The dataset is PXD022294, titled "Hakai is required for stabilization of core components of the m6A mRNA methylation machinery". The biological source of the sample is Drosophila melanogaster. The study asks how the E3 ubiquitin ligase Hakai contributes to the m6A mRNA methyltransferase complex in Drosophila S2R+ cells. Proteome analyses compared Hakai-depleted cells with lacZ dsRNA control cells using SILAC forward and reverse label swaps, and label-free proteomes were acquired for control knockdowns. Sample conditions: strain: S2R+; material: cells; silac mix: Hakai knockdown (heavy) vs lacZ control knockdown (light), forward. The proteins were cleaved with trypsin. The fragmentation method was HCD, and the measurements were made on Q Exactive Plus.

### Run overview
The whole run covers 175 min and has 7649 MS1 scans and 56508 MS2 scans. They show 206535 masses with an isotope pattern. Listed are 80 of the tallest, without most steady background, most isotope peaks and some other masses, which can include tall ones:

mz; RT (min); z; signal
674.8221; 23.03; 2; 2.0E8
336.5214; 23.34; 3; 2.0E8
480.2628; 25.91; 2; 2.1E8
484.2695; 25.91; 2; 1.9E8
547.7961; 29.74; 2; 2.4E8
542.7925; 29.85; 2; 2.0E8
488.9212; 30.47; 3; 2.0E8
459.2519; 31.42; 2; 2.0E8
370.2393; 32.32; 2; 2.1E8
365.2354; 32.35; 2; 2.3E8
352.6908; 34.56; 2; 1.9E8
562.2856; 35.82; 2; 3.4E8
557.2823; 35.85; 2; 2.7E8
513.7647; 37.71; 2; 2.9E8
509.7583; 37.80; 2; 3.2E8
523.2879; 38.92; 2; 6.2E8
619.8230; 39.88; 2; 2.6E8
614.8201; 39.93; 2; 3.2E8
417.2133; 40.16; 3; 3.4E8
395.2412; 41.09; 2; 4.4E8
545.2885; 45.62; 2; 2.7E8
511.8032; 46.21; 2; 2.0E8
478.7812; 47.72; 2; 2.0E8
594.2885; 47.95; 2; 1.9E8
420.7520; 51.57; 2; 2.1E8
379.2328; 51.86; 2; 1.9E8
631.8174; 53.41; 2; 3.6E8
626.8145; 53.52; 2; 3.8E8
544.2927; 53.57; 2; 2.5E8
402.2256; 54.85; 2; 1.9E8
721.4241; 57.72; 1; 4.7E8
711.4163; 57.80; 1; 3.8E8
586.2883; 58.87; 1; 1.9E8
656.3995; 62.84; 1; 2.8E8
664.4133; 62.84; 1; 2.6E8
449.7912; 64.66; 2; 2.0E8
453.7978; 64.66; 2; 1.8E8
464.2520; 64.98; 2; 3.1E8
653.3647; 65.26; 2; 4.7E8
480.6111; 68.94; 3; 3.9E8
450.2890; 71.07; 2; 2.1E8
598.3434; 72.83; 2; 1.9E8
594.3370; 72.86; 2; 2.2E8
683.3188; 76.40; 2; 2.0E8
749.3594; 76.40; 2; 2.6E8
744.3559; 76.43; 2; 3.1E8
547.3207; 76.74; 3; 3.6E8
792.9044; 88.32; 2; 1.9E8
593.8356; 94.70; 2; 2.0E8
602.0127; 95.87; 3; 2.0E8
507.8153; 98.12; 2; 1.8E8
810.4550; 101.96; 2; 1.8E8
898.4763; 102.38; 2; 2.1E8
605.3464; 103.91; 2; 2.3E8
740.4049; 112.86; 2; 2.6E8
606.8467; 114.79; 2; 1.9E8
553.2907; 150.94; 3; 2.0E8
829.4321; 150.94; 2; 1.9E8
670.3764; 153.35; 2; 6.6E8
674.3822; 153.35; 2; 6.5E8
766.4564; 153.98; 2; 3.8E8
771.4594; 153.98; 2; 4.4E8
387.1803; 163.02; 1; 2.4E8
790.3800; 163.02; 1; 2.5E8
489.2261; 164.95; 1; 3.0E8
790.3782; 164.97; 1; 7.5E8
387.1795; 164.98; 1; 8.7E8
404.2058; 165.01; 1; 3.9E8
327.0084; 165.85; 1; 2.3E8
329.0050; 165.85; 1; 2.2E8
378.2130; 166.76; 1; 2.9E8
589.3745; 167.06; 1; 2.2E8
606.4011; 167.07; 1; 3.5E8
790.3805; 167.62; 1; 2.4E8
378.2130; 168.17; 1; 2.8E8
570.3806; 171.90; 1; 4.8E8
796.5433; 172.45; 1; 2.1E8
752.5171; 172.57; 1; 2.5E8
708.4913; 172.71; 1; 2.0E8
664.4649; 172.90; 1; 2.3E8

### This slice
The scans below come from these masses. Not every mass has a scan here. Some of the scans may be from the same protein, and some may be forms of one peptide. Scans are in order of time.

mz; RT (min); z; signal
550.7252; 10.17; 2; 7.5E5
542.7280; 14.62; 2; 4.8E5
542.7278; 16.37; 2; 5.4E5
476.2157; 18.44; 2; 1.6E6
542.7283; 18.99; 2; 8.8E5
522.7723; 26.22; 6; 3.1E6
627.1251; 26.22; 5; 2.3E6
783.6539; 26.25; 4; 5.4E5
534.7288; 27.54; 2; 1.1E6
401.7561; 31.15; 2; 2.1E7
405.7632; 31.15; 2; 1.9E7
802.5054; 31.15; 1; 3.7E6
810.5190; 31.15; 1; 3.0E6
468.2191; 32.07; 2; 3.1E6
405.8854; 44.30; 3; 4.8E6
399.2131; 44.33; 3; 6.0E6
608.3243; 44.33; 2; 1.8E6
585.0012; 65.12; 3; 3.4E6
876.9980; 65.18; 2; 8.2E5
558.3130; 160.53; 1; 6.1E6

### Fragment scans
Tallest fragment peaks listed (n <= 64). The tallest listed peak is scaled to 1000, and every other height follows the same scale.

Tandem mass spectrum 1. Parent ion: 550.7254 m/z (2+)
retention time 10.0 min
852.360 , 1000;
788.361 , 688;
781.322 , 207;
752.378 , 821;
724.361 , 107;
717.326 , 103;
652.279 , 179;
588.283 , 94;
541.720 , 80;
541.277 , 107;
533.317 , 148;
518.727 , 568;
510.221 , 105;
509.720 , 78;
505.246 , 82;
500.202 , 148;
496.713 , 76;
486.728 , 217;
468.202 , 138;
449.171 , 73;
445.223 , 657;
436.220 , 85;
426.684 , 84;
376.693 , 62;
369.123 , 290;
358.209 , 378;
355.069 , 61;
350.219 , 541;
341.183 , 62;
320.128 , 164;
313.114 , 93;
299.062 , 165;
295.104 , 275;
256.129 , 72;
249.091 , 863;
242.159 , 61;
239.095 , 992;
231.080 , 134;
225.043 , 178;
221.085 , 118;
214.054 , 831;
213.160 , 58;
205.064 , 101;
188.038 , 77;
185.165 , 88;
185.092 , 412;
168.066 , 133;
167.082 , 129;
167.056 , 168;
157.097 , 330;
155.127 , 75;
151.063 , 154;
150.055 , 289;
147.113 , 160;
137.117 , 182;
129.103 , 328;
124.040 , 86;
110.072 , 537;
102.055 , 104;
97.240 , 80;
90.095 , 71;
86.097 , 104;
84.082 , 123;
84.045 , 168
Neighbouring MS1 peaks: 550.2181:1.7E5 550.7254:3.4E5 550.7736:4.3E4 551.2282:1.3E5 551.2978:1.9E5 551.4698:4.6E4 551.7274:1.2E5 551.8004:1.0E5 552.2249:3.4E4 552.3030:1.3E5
Matched peaks:
| m/z | ion |
|---|---|
| 84.045 | E-H2O immonium |
| 84.082 | K-NH3 immonium |
| 102.055 | E immonium |
| 129.103 | y1-H2O |
| 147.113 | y1 |
| 185.092 | b2-CH4SO |
| 231.080 | b2-H2O |
| 249.091 | b2 |
| 256.129 | b3-CH4SO |
| 320.128 | b3 |
| 341.183 | y3-NH3 |
| 358.209 | y3 |
| 426.684 | y7++ |
| 449.171 | b4 |
| 468.202 | y8-CH4SO++ |
| 500.202 | y8++ |
| 518.727 | precursor-CH4SO++ |
| 541.720 | precursor-H2O++ |
| 652.279 | y5 |
| 781.322 | y6 |
| 852.360 | y7 |
Possible sequences:
- TM[Oxidation]AEMM[Dioxidation]PNK | 50%
- TM[Oxidation]AEM[Dioxidation]MPNK | 40%
The site of the modification is ambiguous.
From: Terminal uridylyltransferase Tailor (Tailor, Q9VI58)

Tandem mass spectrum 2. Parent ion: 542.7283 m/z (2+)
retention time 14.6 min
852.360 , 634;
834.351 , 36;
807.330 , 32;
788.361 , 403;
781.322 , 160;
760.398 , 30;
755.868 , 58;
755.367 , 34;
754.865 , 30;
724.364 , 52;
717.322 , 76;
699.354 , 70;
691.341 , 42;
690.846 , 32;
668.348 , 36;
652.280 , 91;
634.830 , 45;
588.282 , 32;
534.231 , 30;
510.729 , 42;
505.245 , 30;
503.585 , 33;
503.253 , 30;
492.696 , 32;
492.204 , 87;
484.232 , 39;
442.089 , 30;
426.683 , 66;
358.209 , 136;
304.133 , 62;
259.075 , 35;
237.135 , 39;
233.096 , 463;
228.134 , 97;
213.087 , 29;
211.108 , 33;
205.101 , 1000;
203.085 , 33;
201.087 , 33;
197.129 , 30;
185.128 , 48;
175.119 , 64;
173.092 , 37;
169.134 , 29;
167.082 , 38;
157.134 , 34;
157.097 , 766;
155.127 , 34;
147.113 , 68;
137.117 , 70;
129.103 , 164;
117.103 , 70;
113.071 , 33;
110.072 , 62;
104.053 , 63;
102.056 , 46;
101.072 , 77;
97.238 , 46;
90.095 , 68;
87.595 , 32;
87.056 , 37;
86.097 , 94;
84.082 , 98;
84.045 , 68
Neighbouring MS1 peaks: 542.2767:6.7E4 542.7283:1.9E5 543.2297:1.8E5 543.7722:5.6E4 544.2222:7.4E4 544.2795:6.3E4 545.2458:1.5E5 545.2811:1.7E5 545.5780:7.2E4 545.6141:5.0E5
Matched peaks:
| m/z | ion |
|---|---|
| 84.045 | E-H2O immonium |
| 84.082 | K-NH3 immonium |
| 87.056 | N immonium |
| 102.056 | E immonium |
| 104.053 | M immonium |
| 129.103 | y1-H2O |
| 147.113 | y1 |
| 173.092 | AE-CO internal |
| 201.087 | AE internal |
| 203.085 | MA internal |
| 205.101 | a2 |
| 233.096 | b2 |
| 304.133 | b3 |
| 358.209 | y3 |
| 426.683 | y7++ |
| 492.204 | y8++ |
| 505.245 | y4 |
| 510.729 | precursor-CH4SO++ |
| 588.282 | y5-CH4SO |
| 652.280 | y5 |
| 717.322 | y6-CH4SO |
| 781.322 | y6 |
| 788.361 | y7-CH4SO |
| 834.351 | y7-H2O |
| 852.360 | y7 |
Possible sequences:
- TMAEM[Oxidation]M[Oxidation]PNK | 99%
From: Terminal uridylyltransferase Tailor (Tailor, Q9VI58)

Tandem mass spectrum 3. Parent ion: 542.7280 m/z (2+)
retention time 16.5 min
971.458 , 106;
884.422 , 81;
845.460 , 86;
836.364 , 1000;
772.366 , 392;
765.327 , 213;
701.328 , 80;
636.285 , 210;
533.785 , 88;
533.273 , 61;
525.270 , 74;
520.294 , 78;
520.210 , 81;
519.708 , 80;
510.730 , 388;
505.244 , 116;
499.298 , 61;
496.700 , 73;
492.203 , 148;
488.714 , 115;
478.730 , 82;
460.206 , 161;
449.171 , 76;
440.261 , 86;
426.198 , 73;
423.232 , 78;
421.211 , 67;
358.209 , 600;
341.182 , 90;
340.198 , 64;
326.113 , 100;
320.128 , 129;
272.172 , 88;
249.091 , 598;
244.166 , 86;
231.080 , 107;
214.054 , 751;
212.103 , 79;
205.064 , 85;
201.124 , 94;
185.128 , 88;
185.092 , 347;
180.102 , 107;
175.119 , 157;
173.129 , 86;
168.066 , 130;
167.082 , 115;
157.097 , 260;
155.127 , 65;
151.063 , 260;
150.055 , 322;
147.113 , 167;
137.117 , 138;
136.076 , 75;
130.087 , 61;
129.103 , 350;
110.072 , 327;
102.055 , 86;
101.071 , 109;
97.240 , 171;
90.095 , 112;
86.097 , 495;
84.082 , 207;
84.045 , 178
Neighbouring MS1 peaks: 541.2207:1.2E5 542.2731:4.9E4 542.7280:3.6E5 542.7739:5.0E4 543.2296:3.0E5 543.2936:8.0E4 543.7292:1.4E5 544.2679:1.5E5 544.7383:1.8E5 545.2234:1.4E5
Same precursor as scan 2, but 2 min later. A modification may sit on another residue here, which would move the fragments between the two sites. The peaks in common include scan 2's y1, y3, y4 and y8++.
Matched peaks:
| m/z | ion |
|---|---|
| 84.045 | E-H2O immonium |
| 84.082 | K-NH3 immonium |
| 102.055 | E immonium |
| 129.103 | y1-H2O |
| 130.087 | y1-NH3 |
| 147.113 | y1 |
| 185.092 | b2-CH4SO |
| 231.080 | b2-H2O |
| 249.091 | b2 |
| 320.128 | b3 |
| 340.198 | y3-H2O |
| 341.182 | y3-NH3 |
| 358.209 | y3 |
| 449.171 | b4 |
| 460.206 | y8-CH4SO++ |
| 492.203 | y8++ |
| 505.244 | y4 |
| 510.730 | precursor-CH4SO++ |
| 636.285 | y5 |
| 701.328 | y6-CH4SO |
| 765.327 | y6 |
| 772.366 | y7-CH4SO |
| 836.364 | y7 |
Possible sequences:
- TM[Oxidation]AEMM[Oxidation]PNK | 95%
From: Terminal uridylyltransferase Tailor (Tailor, Q9VI58)

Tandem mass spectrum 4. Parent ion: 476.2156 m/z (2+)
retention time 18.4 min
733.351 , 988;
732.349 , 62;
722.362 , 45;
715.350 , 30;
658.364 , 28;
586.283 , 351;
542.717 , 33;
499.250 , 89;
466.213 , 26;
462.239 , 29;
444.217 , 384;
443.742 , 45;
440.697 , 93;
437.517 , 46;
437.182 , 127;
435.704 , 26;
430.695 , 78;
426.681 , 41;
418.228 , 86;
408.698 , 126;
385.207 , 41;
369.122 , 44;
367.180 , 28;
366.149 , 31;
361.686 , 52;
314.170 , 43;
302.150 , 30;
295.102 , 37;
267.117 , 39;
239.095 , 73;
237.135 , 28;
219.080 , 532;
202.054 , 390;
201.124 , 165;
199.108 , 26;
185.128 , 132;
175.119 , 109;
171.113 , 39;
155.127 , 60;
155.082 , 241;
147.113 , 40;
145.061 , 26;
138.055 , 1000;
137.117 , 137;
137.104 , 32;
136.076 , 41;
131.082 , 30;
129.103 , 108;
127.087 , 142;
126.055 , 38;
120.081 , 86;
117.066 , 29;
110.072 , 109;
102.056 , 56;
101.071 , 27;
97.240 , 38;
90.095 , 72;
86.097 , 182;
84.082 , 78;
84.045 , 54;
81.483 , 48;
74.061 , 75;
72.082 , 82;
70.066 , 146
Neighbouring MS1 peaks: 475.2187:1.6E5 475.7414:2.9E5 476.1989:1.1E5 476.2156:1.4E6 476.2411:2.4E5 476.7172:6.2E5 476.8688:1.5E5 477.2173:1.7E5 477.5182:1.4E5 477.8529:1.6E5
Matched peaks:
| m/z | ion |
|---|---|
| 84.045 | E-H2O immonium |
| 102.056 | E immonium |
| 120.081 | F immonium |
| 155.082 | b2-CH4SO |
| 185.128 | y1 |
| 219.080 | b2 |
| 302.150 | b3-CH4SO |
| 314.170 | y2 |
| 366.149 | b3 |
| 367.180 | y6++ |
| 385.207 | y3 |
| 408.698 | y7-CH4SO++ |
| 440.697 | y7++ |
| 444.217 | precursor-CH4SO++ |
| 499.250 | y4 |
| 586.283 | y5 |
| 733.351 | y6 |
Possible sequences:
- AM[Oxidation]FSNAER[Label:13C(6)15N(4)] | 99%
From: Terminal uridylyltransferase Tailor (Tailor, Q9VI58)

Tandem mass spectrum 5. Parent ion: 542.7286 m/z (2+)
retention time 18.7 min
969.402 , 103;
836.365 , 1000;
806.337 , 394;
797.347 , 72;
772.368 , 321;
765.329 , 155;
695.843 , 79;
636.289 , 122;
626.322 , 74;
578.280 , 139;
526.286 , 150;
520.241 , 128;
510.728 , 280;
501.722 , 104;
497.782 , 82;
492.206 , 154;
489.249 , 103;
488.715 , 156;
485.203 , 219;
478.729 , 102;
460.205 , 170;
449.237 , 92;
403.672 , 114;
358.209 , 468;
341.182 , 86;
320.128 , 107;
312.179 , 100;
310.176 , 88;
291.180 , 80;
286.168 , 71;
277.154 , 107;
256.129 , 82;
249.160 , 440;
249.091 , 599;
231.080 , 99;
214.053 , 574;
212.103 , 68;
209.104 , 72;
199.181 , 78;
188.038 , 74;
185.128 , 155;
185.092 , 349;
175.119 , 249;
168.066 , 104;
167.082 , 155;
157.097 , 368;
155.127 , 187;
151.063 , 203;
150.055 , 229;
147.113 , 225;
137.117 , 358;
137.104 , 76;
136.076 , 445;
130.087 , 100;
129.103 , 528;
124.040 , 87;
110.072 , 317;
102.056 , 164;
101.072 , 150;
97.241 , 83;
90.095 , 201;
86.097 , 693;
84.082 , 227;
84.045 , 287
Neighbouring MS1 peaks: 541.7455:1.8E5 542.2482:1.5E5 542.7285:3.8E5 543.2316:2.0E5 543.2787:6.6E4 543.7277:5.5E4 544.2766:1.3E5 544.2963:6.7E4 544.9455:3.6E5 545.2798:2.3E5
Same precursor as scan 2, but 4 min later. A modification may sit on another residue here, which would move the fragments between the two sites. Recurring here: that scan's y1, y3 and y8++.
Matched peaks:
| m/z | ion |
|---|---|
| 84.045 | E-H2O immonium |
| 84.082 | K-NH3 immonium |
| 102.056 | E immonium |
| 129.103 | y1-H2O |
| 130.087 | y1-NH3 |
| 147.113 | y1 |
| 185.092 | b2-CH4SO |
| 231.080 | b2-H2O |
| 249.091 | b2 |
| 256.129 | b3-CH4SO |
| 320.128 | b3 |
| 341.182 | y3-NH3 |
| 358.209 | y3 |
| 460.205 | y8-CH4SO++ |
| 489.249 | y4 |
| 492.206 | y8++ |
| 510.728 | precursor-CH4SO++ |
| 636.289 | y5 |
| 765.329 | y6 |
| 772.368 | y7-CH4SO |
| 836.365 | y7 |
Possible sequences:
- TM[Oxidation]AEM[Oxidation]MPNK | 95%
From: Terminal uridylyltransferase Tailor (Tailor, Q9VI58)

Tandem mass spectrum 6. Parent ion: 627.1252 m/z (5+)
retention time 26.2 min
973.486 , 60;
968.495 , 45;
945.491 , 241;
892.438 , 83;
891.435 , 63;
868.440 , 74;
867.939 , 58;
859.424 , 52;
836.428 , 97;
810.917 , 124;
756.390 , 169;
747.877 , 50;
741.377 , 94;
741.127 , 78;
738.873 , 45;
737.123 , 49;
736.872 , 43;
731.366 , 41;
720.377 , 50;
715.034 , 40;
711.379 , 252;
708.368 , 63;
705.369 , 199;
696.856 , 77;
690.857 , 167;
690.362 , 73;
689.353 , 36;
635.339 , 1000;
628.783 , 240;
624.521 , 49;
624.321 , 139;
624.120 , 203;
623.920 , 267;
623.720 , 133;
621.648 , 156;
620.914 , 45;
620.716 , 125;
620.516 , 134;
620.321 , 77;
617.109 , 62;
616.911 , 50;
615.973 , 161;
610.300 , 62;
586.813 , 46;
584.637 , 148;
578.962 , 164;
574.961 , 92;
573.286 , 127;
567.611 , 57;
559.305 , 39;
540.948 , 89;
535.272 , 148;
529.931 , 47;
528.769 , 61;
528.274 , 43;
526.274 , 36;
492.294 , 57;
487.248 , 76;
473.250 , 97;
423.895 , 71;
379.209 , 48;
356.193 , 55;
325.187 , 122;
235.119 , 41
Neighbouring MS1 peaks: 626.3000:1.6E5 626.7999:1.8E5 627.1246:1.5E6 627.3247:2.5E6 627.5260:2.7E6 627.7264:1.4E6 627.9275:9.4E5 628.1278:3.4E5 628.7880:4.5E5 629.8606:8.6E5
Matched peaks:
| m/z | ion |
|---|---|
| 235.119 | HP internal |
| 325.187 | QPV internal |
| 356.193 | y6++ |
| 379.209 | b4 |
| 423.895 | y11+++ |
| 473.250 | y8++ |
| 487.248 | b9++ |
| 492.294 | b5 |
| 528.274 | y9-H2O++ |
| 528.769 | y9-NH3++ |
| 540.948 | b15+++ |
| 574.961 | y15+++ |
| 578.962 | b16+++ |
| 586.813 | y10++ |
| 621.648 | b17+++ |
| 623.720 | precursor-NH3^5 |
| 623.920 | precursor-NH3^5 isotope |
| 624.120 | precursor-NH3^5 2nd isotope |
| 624.321 | precursor-NH3^5 3rd isotope |
| 635.339 | y11++ |
| 690.362 | b7-H2O |
| 690.857 | y12-NH3++ |
| 696.856 | b13-NH3++ |
| 705.369 | b13++ |
| 708.368 | b7 |
| 711.379 | y6 |
| 720.377 | y19+++ |
| 747.877 | y13-NH3++ |
| 756.390 | y13++ |
| 810.917 | b15++ |
| 836.428 | b8 |
| 859.424 | b16-NH3++ |
| 867.939 | b16++ |
| 868.440 | b16++ isotope |
| 945.491 | y8 |
| 973.486 | b9 |
Possible sequences:
- AVAHLSEQHPKPNPNNQPVQPHPTHQTK | 90%
From: Terminal uridylyltransferase Tailor (Tailor, Q9VI58)

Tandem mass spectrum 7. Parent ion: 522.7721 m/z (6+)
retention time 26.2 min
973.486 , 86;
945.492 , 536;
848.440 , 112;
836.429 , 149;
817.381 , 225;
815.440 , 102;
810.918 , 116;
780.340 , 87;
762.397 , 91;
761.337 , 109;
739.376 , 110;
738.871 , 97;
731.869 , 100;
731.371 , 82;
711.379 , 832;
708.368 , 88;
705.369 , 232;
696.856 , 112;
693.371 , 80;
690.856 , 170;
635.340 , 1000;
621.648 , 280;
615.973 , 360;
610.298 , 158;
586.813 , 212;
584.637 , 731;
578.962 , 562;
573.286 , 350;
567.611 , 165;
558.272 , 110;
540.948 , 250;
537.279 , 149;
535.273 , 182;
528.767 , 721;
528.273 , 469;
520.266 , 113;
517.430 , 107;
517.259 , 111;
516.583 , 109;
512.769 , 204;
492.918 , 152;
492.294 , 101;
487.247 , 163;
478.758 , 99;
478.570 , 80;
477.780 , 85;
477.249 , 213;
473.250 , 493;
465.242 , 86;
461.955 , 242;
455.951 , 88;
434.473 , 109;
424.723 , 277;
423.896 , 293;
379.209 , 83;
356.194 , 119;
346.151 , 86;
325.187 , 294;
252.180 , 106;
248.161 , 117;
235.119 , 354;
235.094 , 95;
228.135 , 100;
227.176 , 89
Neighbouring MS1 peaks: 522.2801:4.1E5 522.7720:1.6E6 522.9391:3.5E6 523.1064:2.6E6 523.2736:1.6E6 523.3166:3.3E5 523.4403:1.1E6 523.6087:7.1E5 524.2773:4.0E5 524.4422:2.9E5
The same neutral mass as scan 6, in a different charge state and at about the same time. The peaks in common include that scan's b17+++, y6, y6++, y8, y8++, y10++, y11++ and y11+++.
Matched peaks:
| m/z | ion |
|---|---|
| 228.135 | VQ internal |
| 235.119 | HP internal |
| 248.161 | y2 |
| 325.187 | QPV internal |
| 356.194 | y6++ |
| 379.209 | b4 |
| 423.896 | y11+++ |
| 424.723 | y7++ |
| 473.250 | y8++ |
| 487.247 | b9++ |
| 492.294 | b5 |
| 528.273 | y9-H2O++ |
| 528.767 | y9-NH3++ |
| 537.279 | y9++ |
| 540.948 | b15+++ |
| 578.962 | b16+++ |
| 586.813 | y10++ |
| 621.648 | b17+++ |
| 635.340 | y11++ |
| 690.856 | y12-NH3++ |
| 693.371 | y6-H2O |
| 696.856 | b13-NH3++ |
| 705.369 | b13++ |
| 708.368 | b7 |
| 711.379 | y6 |
| 810.918 | b15++ |
| 836.429 | b8 |
| 848.440 | y7 |
| 945.492 | y8 |
| 973.486 | b9 |
Possible sequences:
- AVAHLSEQHPKPNPNNQPVQPHPTHQTK | 99%
From: Terminal uridylyltransferase Tailor (Tailor, Q9VI58)

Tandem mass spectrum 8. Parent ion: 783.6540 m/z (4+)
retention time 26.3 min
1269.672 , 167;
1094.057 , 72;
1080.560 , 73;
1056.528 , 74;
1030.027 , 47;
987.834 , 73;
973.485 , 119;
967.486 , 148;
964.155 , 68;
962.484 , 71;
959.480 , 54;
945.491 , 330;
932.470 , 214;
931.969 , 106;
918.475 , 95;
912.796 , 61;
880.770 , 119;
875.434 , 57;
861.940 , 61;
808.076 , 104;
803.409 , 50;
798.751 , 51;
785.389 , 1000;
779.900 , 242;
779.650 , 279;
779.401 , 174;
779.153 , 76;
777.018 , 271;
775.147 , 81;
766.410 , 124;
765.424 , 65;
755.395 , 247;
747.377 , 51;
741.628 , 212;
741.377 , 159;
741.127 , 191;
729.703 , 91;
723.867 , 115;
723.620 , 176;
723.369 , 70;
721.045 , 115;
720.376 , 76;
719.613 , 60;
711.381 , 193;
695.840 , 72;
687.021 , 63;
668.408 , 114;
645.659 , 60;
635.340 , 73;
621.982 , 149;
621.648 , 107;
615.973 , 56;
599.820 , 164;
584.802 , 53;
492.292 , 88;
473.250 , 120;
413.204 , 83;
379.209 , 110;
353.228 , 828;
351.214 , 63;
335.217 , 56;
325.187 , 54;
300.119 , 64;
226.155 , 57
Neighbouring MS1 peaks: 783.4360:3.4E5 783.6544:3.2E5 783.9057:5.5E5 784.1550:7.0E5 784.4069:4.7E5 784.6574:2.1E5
The same neutral mass as scan 7, at another charge and at about the same time. The peaks in common include scan 7's b4, b5, b9, b17+++, y6, y8, y8++ and y11++.
Matched peaks:
| m/z | ion |
|---|---|
| 325.187 | QPV internal |
| 351.214 | a4 |
| 379.209 | b4 |
| 473.250 | y8++ |
| 492.292 | b5 |
| 599.820 | b11++ |
| 621.648 | b17+++ |
| 621.982 | b17+++ isotope |
| 635.340 | y11++ |
| 687.021 | b19+++ |
| 711.381 | y6 |
| 720.376 | y19+++ |
| 723.369 | y25++++ |
| 723.620 | y25++++ isotope |
| 723.867 | y25++++ 2nd isotope |
| 729.703 | b20+++ |
| 741.127 | y26++++ |
| 741.377 | y26++++ isotope |
| 741.628 | y26++++ 2nd isotope |
| 779.153 | precursor-H2O++++ |
| 779.401 | precursor-NH3++++ |
| 779.650 | precursor-NH3++++ isotope |
| 779.900 | precursor-NH3++++ 2nd isotope |
| 861.940 | y15++ |
| 880.770 | y23+++ |
| 918.475 | y24+++ |
| 931.969 | b17++ |
| 932.470 | b17++ isotope |
| 945.491 | y8 |
| 964.155 | y25+++ |
| 967.486 | y17++ |
| 973.485 | b9 |
| 987.834 | y26+++ |
| 1030.027 | b19++ |
| 1056.528 | y9-NH3 |
| 1094.057 | b20++ |
| 1269.672 | y11 |
Possible sequences:
- AVAHLSEQHPKPNPNNQPVQPHPTHQTK | 90%
From: Terminal uridylyltransferase Tailor (Tailor, Q9VI58)

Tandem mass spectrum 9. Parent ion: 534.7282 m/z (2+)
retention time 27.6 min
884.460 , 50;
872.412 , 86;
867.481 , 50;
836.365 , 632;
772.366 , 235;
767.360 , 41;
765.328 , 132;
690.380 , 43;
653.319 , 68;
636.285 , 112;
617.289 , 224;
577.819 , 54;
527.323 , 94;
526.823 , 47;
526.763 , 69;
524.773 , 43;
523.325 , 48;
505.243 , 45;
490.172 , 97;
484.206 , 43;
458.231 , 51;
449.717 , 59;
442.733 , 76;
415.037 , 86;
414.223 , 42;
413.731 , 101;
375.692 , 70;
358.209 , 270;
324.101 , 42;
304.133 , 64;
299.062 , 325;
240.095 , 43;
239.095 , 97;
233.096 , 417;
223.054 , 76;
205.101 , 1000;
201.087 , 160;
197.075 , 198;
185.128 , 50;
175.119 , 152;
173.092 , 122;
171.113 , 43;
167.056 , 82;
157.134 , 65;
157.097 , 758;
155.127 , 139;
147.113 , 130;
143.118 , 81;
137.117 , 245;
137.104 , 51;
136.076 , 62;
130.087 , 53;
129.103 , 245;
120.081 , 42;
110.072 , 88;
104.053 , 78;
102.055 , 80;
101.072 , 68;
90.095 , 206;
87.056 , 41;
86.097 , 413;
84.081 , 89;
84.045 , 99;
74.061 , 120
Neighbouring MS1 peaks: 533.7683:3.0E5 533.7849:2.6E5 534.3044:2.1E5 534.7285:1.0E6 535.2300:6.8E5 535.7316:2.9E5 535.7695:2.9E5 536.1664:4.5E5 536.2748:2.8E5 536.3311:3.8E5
Relative to scan 3, this peptide measures about 16.00 Da lighter. Shared peaks include that scan's y1, y3, y4, y5, y6 and y7. Shifted by that mass, divided by the ion's charge: scan 3's b2 to 233.096, b3 to 304.133, y8++ to 484.206.
Matched peaks:
| m/z | ion |
|---|---|
| 74.061 | a1 |
| 84.045 | E-H2O immonium |
| 84.081 | K-NH3 immonium |
| 87.056 | N immonium |
| 102.055 | E immonium |
| 104.053 | M immonium |
| 129.103 | y1-H2O |
| 130.087 | y1-NH3 |
| 147.113 | y1 |
| 205.101 | a2 |
| 233.096 | b2 |
| 304.133 | b3 |
| 358.209 | y3 |
| 484.206 | y8++ |
| 505.243 | y4 |
| 636.285 | y5 |
| 765.328 | y6 |
| 772.366 | y7-CH4SO |
| 836.365 | y7 |
Possible sequences:
- TMAEMM[Oxidation]PNK | 80%
- TMAEM[Oxidation]MPNK | 5%
The site of the modification is ambiguous.
From: Terminal uridylyltransferase Tailor (Tailor, Q9VI58)

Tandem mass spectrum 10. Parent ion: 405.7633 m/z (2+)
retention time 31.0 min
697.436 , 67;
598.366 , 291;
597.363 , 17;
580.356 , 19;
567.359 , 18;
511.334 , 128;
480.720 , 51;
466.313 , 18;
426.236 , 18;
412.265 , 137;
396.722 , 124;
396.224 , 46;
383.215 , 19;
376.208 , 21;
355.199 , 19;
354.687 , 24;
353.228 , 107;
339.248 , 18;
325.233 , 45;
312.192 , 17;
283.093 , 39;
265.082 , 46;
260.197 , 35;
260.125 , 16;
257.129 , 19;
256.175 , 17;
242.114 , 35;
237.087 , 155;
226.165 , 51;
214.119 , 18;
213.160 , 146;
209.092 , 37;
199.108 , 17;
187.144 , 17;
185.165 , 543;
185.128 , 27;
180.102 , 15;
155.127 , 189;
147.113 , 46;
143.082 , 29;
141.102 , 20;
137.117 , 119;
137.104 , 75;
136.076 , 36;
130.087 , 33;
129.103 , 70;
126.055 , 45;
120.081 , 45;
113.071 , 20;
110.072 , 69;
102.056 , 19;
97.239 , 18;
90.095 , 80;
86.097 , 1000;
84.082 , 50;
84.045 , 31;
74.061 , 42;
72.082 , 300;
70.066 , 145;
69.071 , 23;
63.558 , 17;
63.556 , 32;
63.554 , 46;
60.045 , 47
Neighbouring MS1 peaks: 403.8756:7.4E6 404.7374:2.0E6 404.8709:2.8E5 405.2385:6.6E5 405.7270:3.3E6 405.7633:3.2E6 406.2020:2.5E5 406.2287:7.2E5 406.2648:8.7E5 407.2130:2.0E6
Matched peaks:
| m/z | ion |
|---|---|
| 72.082 | V immonium |
| 74.061 | T immonium |
| 86.097 | L/I immonium |
| 137.117 | y1-H2O |
| 155.127 | y1 |
| 185.128 | IA internal |
| 185.165 | a2 |
| 213.160 | b2 |
| 226.165 | y2 |
| 242.114 | GTT-H2O internal |
| 260.125 | GTT internal |
| 339.248 | y3 |
| 580.356 | y6-H2O |
| 598.366 | y6 |
| 697.436 | y7 |
Possible sequences:
- IVGTTIAK[Label:13C(6)15N(2)] | 98%
From: Terminal uridylyltransferase Tailor (Tailor, Q9VI58)

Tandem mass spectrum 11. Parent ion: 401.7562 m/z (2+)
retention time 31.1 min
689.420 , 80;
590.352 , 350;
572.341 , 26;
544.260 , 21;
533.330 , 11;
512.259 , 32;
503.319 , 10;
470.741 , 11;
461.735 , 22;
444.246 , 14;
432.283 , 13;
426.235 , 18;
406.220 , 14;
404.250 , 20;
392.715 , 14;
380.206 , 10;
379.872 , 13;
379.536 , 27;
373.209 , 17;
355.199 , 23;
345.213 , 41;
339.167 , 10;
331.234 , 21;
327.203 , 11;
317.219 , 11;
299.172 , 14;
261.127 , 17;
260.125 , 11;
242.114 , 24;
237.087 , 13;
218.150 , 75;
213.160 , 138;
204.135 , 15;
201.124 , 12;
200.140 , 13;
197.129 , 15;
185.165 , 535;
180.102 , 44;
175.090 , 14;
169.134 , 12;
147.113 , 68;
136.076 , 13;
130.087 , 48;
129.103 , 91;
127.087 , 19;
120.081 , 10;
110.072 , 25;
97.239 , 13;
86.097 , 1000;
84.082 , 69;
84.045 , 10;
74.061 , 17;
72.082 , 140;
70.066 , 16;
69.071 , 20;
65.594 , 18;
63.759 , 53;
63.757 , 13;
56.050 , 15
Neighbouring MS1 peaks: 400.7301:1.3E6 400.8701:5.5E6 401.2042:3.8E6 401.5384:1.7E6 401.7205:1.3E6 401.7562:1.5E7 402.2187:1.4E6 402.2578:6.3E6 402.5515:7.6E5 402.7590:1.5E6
Against scan 10, this peptide measures about 8.01 Da lighter. The peaks in common include that scan's b2. Moved by the same mass: that scan's y1 to 147.113, y2 to 218.150, y3 to 331.234, y6 to 590.352, y7 to 689.420.
Matched peaks:
| m/z | ion |
|---|---|
| 72.082 | V immonium |
| 74.061 | T immonium |
| 84.082 | K-NH3 immonium |
| 86.097 | L/I immonium |
| 129.103 | y1-H2O |
| 130.087 | y1-NH3 |
| 147.113 | y1 |
| 185.165 | a2 |
| 200.140 | y2-H2O |
| 201.124 | y2-NH3 |
| 213.160 | b2 |
| 218.150 | y2 |
| 242.114 | GTT-H2O internal |
| 260.125 | GTT internal |
| 331.234 | y3 |
| 345.213 | y7++ |
| 373.209 | GTTI internal |
| 432.283 | y4 |
| 533.330 | y5 |
| 572.341 | y6-H2O |
| 590.352 | y6 |
| 689.420 | y7 |
Possible sequences:
- IVGTTIAK | 99%
From: Terminal uridylyltransferase Tailor (Tailor, Q9VI58)

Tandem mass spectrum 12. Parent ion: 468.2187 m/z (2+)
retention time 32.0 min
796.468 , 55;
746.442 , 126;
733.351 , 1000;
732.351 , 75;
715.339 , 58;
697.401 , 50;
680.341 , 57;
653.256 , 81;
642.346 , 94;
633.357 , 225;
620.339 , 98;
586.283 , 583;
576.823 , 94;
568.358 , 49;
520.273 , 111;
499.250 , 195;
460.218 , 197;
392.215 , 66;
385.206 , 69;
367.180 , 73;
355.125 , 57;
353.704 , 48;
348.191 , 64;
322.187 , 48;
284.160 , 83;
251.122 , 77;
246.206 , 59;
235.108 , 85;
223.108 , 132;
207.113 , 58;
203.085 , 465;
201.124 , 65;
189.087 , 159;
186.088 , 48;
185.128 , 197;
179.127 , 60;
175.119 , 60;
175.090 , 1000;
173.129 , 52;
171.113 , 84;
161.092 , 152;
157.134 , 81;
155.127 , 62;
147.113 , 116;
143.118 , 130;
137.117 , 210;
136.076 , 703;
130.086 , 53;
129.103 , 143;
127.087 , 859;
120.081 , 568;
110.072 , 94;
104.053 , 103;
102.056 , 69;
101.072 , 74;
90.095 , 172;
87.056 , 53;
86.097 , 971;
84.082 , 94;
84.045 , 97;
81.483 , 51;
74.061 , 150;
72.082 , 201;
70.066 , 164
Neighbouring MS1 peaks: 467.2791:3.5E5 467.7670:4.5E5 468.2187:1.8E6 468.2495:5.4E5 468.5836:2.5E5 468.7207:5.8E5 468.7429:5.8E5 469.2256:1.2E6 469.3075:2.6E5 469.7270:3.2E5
Against scan 4, the neutral mass is about 15.99 Da lighter. Recurring here: that scan's y1, y3, y4, y5, y6 and y6++. Moved by the same mass: that scan's b2 to 203.085.
Matched peaks:
| m/z | ion |
|---|---|
| 84.045 | E-H2O immonium |
| 87.056 | N immonium |
| 102.056 | E immonium |
| 104.053 | M immonium |
| 120.081 | F immonium |
| 175.090 | a2 |
| 185.128 | y1 |
| 203.085 | b2 |
| 367.180 | y6++ |
| 385.206 | y3 |
| 499.250 | y4 |
| 586.283 | y5 |
| 715.339 | y6-H2O |
| 733.351 | y6 |
Possible sequences:
- AMFSNAER[Label:13C(6)15N(4)] | 99%
From: Terminal uridylyltransferase Tailor (Tailor, Q9VI58)

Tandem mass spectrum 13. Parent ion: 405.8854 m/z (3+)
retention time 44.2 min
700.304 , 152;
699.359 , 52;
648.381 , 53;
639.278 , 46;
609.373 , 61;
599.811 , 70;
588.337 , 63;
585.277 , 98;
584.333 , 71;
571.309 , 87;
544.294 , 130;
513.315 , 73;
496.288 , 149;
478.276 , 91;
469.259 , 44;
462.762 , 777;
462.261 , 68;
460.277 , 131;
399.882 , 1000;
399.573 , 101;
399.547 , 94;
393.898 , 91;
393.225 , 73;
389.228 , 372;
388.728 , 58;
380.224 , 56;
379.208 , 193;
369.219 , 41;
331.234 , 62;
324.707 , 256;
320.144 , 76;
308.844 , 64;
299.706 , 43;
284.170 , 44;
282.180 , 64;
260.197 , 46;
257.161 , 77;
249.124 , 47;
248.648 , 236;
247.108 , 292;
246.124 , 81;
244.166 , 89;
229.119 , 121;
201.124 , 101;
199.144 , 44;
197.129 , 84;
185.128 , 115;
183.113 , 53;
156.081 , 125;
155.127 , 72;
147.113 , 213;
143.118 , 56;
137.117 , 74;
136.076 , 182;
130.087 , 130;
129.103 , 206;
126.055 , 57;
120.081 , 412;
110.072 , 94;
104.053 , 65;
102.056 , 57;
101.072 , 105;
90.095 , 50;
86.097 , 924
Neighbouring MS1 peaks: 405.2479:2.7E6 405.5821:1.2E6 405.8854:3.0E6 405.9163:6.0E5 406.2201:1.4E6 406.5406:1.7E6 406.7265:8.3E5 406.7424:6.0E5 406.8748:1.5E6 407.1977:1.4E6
Matched peaks:
| m/z | ion |
|---|---|
| 101.072 | a1 |
| 102.056 | E immonium |
| 120.081 | F immonium |
| 136.076 | Y immonium |
| 185.128 | y1 |
| 282.180 | y2 |
| 308.844 | y7+++ |
| 324.707 | y5++ |
| 380.224 | y6-H2O++ |
| 389.228 | y6++ |
| 399.882 | precursor-H2O+++ |
| 462.762 | y7++ |
| 544.294 | y8++ |
Possible sequences:
- QYFETVR[Label:13C(6)15N(4)]PR[Label:13C(6)15N(4)] | 99%
From: Terminal uridylyltransferase Tailor (Tailor, Q9VI58)

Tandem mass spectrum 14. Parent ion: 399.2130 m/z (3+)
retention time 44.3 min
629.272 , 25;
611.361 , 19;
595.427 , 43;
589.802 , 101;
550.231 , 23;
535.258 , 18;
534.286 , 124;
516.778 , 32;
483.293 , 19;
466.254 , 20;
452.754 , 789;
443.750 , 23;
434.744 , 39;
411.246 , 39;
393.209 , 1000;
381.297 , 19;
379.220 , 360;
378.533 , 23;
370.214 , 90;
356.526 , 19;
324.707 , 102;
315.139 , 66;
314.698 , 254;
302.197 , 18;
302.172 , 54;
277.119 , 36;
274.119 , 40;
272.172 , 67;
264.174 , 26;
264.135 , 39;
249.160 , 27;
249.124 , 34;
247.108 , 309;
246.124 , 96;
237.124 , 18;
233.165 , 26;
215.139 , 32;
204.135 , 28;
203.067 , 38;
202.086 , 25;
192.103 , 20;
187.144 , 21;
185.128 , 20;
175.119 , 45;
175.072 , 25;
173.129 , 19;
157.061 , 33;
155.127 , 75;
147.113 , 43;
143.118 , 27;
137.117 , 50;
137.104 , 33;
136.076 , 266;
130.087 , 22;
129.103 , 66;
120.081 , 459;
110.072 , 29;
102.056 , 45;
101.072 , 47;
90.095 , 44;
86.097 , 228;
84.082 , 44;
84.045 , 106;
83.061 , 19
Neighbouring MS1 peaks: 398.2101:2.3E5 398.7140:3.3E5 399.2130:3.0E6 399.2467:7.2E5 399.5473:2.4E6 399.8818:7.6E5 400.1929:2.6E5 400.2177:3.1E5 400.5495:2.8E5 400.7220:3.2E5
Relative to scan 13, this peptide measures about 20.02 Da lighter. Shifted by that mass, divided by the ion's charge: that scan's y5++ to 314.698, y6++ to 379.220, y7++ to 452.754, y7+++ to 302.172, y8++ to 534.286.
Matched peaks:
| m/z | ion |
|---|---|
| 84.045 | E-H2O immonium |
| 101.072 | a1 |
| 102.056 | E immonium |
| 120.081 | F immonium |
| 136.076 | Y immonium |
| 175.119 | y1 |
| 249.124 | FE-CO internal |
| 264.135 | a2 |
| 264.174 | y4++ |
| 272.172 | y2 |
| 274.119 | b2-H2O |
| 277.119 | FE internal |
| 302.172 | y7+++ |
| 314.698 | y5++ |
| 356.526 | y8+++ |
| 370.214 | y6-H2O++ |
| 379.220 | y6++ |
| 393.209 | precursor-H2O+++ |
| 411.246 | y3-NH3 |
| 443.750 | y7-H2O++ |
| 452.754 | y7++ |
| 534.286 | y8++ |
| 550.231 | b4-H2O |
| 611.361 | y5-NH3 |
Possible sequences:
- QYFETVRPR | 99%
From: Terminal uridylyltransferase Tailor (Tailor, Q9VI58)

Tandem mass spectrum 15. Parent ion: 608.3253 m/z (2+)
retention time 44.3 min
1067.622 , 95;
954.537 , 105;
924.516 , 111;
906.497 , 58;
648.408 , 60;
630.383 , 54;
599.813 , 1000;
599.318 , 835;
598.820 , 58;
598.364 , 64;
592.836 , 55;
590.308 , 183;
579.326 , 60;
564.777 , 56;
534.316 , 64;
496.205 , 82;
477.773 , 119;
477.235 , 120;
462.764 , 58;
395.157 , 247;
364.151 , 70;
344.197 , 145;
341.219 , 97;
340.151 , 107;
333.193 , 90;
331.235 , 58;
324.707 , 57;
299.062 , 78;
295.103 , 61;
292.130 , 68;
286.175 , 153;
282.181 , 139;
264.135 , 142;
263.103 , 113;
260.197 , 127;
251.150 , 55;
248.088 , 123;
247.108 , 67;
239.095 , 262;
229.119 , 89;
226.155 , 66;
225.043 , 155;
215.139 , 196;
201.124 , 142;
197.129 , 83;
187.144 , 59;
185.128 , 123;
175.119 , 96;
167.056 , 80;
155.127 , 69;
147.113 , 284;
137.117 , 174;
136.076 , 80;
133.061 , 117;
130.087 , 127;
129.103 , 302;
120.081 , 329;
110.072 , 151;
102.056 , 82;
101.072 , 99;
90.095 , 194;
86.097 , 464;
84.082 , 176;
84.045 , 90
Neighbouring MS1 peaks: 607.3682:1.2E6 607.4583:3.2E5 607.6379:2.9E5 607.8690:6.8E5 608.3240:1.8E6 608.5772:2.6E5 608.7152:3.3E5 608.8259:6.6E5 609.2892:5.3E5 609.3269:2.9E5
Matched peaks: no assignments
Possible sequences: no reliable match

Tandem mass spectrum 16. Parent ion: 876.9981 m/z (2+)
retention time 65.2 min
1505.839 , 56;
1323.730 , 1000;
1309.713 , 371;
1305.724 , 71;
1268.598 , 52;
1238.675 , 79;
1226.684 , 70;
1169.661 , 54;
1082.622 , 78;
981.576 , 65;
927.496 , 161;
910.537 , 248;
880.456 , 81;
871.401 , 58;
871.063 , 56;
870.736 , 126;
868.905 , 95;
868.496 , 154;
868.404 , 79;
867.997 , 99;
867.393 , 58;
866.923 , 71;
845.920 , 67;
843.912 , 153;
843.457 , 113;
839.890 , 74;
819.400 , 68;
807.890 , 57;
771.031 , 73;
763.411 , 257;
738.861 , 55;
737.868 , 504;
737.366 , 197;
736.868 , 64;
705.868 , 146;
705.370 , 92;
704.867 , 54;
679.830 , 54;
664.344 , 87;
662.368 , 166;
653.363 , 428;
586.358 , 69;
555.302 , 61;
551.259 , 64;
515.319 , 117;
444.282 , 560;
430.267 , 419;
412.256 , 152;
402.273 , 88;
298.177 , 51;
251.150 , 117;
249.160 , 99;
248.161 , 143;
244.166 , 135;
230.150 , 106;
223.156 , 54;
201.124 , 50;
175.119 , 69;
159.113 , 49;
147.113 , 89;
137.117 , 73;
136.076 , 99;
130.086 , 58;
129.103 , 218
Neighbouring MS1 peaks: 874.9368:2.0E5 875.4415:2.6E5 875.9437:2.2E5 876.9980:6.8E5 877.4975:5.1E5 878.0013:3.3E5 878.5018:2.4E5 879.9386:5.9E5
Matched peaks:
| m/z | ion |
|---|---|
| 129.103 | y1-H2O |
| 130.086 | y1-NH3 |
| 147.113 | y1 |
| 201.124 | SL internal |
| 230.150 | b2 |
| 248.161 | y2 |
| 298.177 | SLP internal |
| 402.273 | a4 |
| 412.256 | b4-H2O |
| 430.267 | b4 |
| 444.282 | y4 |
| 515.319 | y5 |
| 586.358 | y6 |
| 653.363 | b7-H2O |
| 662.368 | y14++ |
| 843.457 | b9 |
| 867.997 | precursor-H2O++ |
| 868.496 | precursor-H2O++ isotope |
| 910.537 | y9 |
| 981.576 | y10 |
| 1082.622 | y11 |
| 1169.661 | y12 |
| 1226.684 | y13 |
| 1238.675 | b13 |
| 1305.724 | y14-H2O |
| 1309.713 | b14 |
| 1323.730 | y14 |
| 1505.839 | b16 |
Possible sequences:
- KTSLPGSTAPNIAAPVTK | 99%
From: Terminal uridylyltransferase Tailor (Tailor, Q9VI58)

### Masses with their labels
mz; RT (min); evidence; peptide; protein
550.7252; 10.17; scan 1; TM[Oxidation]AEMM[Dioxidation]PNK (site uncertain); Tailor
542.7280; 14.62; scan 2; TMAEM[Oxidation]M[Oxidation]PNK; Tailor
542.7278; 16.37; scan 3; TM[Oxidation]AEMM[Oxidation]PNK; Tailor
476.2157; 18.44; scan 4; AM[Oxidation]FSNAER[Label:13C(6)15N(4)]; Tailor
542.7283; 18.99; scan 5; TM[Oxidation]AEM[Oxidation]MPNK; Tailor
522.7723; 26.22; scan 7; AVAHLSEQHPKPNPNNQPVQPHPTHQTK; Tailor
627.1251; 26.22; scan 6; AVAHLSEQHPKPNPNNQPVQPHPTHQTK; Tailor
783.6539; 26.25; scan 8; AVAHLSEQHPKPNPNNQPVQPHPTHQTK; Tailor
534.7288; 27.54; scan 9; TMAEMM[Oxidation]PNK (site uncertain); Tailor
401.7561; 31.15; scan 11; IVGTTIAK; Tailor
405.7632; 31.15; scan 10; IVGTTIAK[Label:13C(6)15N(2)]; Tailor
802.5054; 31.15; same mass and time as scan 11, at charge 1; IVGTTIAK; Tailor
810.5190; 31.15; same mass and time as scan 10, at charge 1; IVGTTIAK[Label:13C(6)15N(2)]; Tailor
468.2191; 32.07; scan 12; AMFSNAER[Label:13C(6)15N(4)]; Tailor
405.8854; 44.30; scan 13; QYFETVR[Label:13C(6)15N(4)]PR[Label:13C(6)15N(4)]; Tailor
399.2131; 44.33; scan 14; QYFETVRPR; Tailor
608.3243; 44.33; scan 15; unknown; -
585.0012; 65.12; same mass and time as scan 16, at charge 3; KTSLPGSTAPNIAAPVTK; Tailor
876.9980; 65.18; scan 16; KTSLPGSTAPNIAAPVTK; Tailor
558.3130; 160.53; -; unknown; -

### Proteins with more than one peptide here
- Scans 1, 2, 3, 4, 5, 6, 7, 8, 9, 10, 11, 12, 13, 14 and 16: 6 peptides of Terminal uridylyltransferase Tailor (Tailor, Q9VI58). These scans cover residues 14-48, 55-63 and 155-190 of its 560 residues.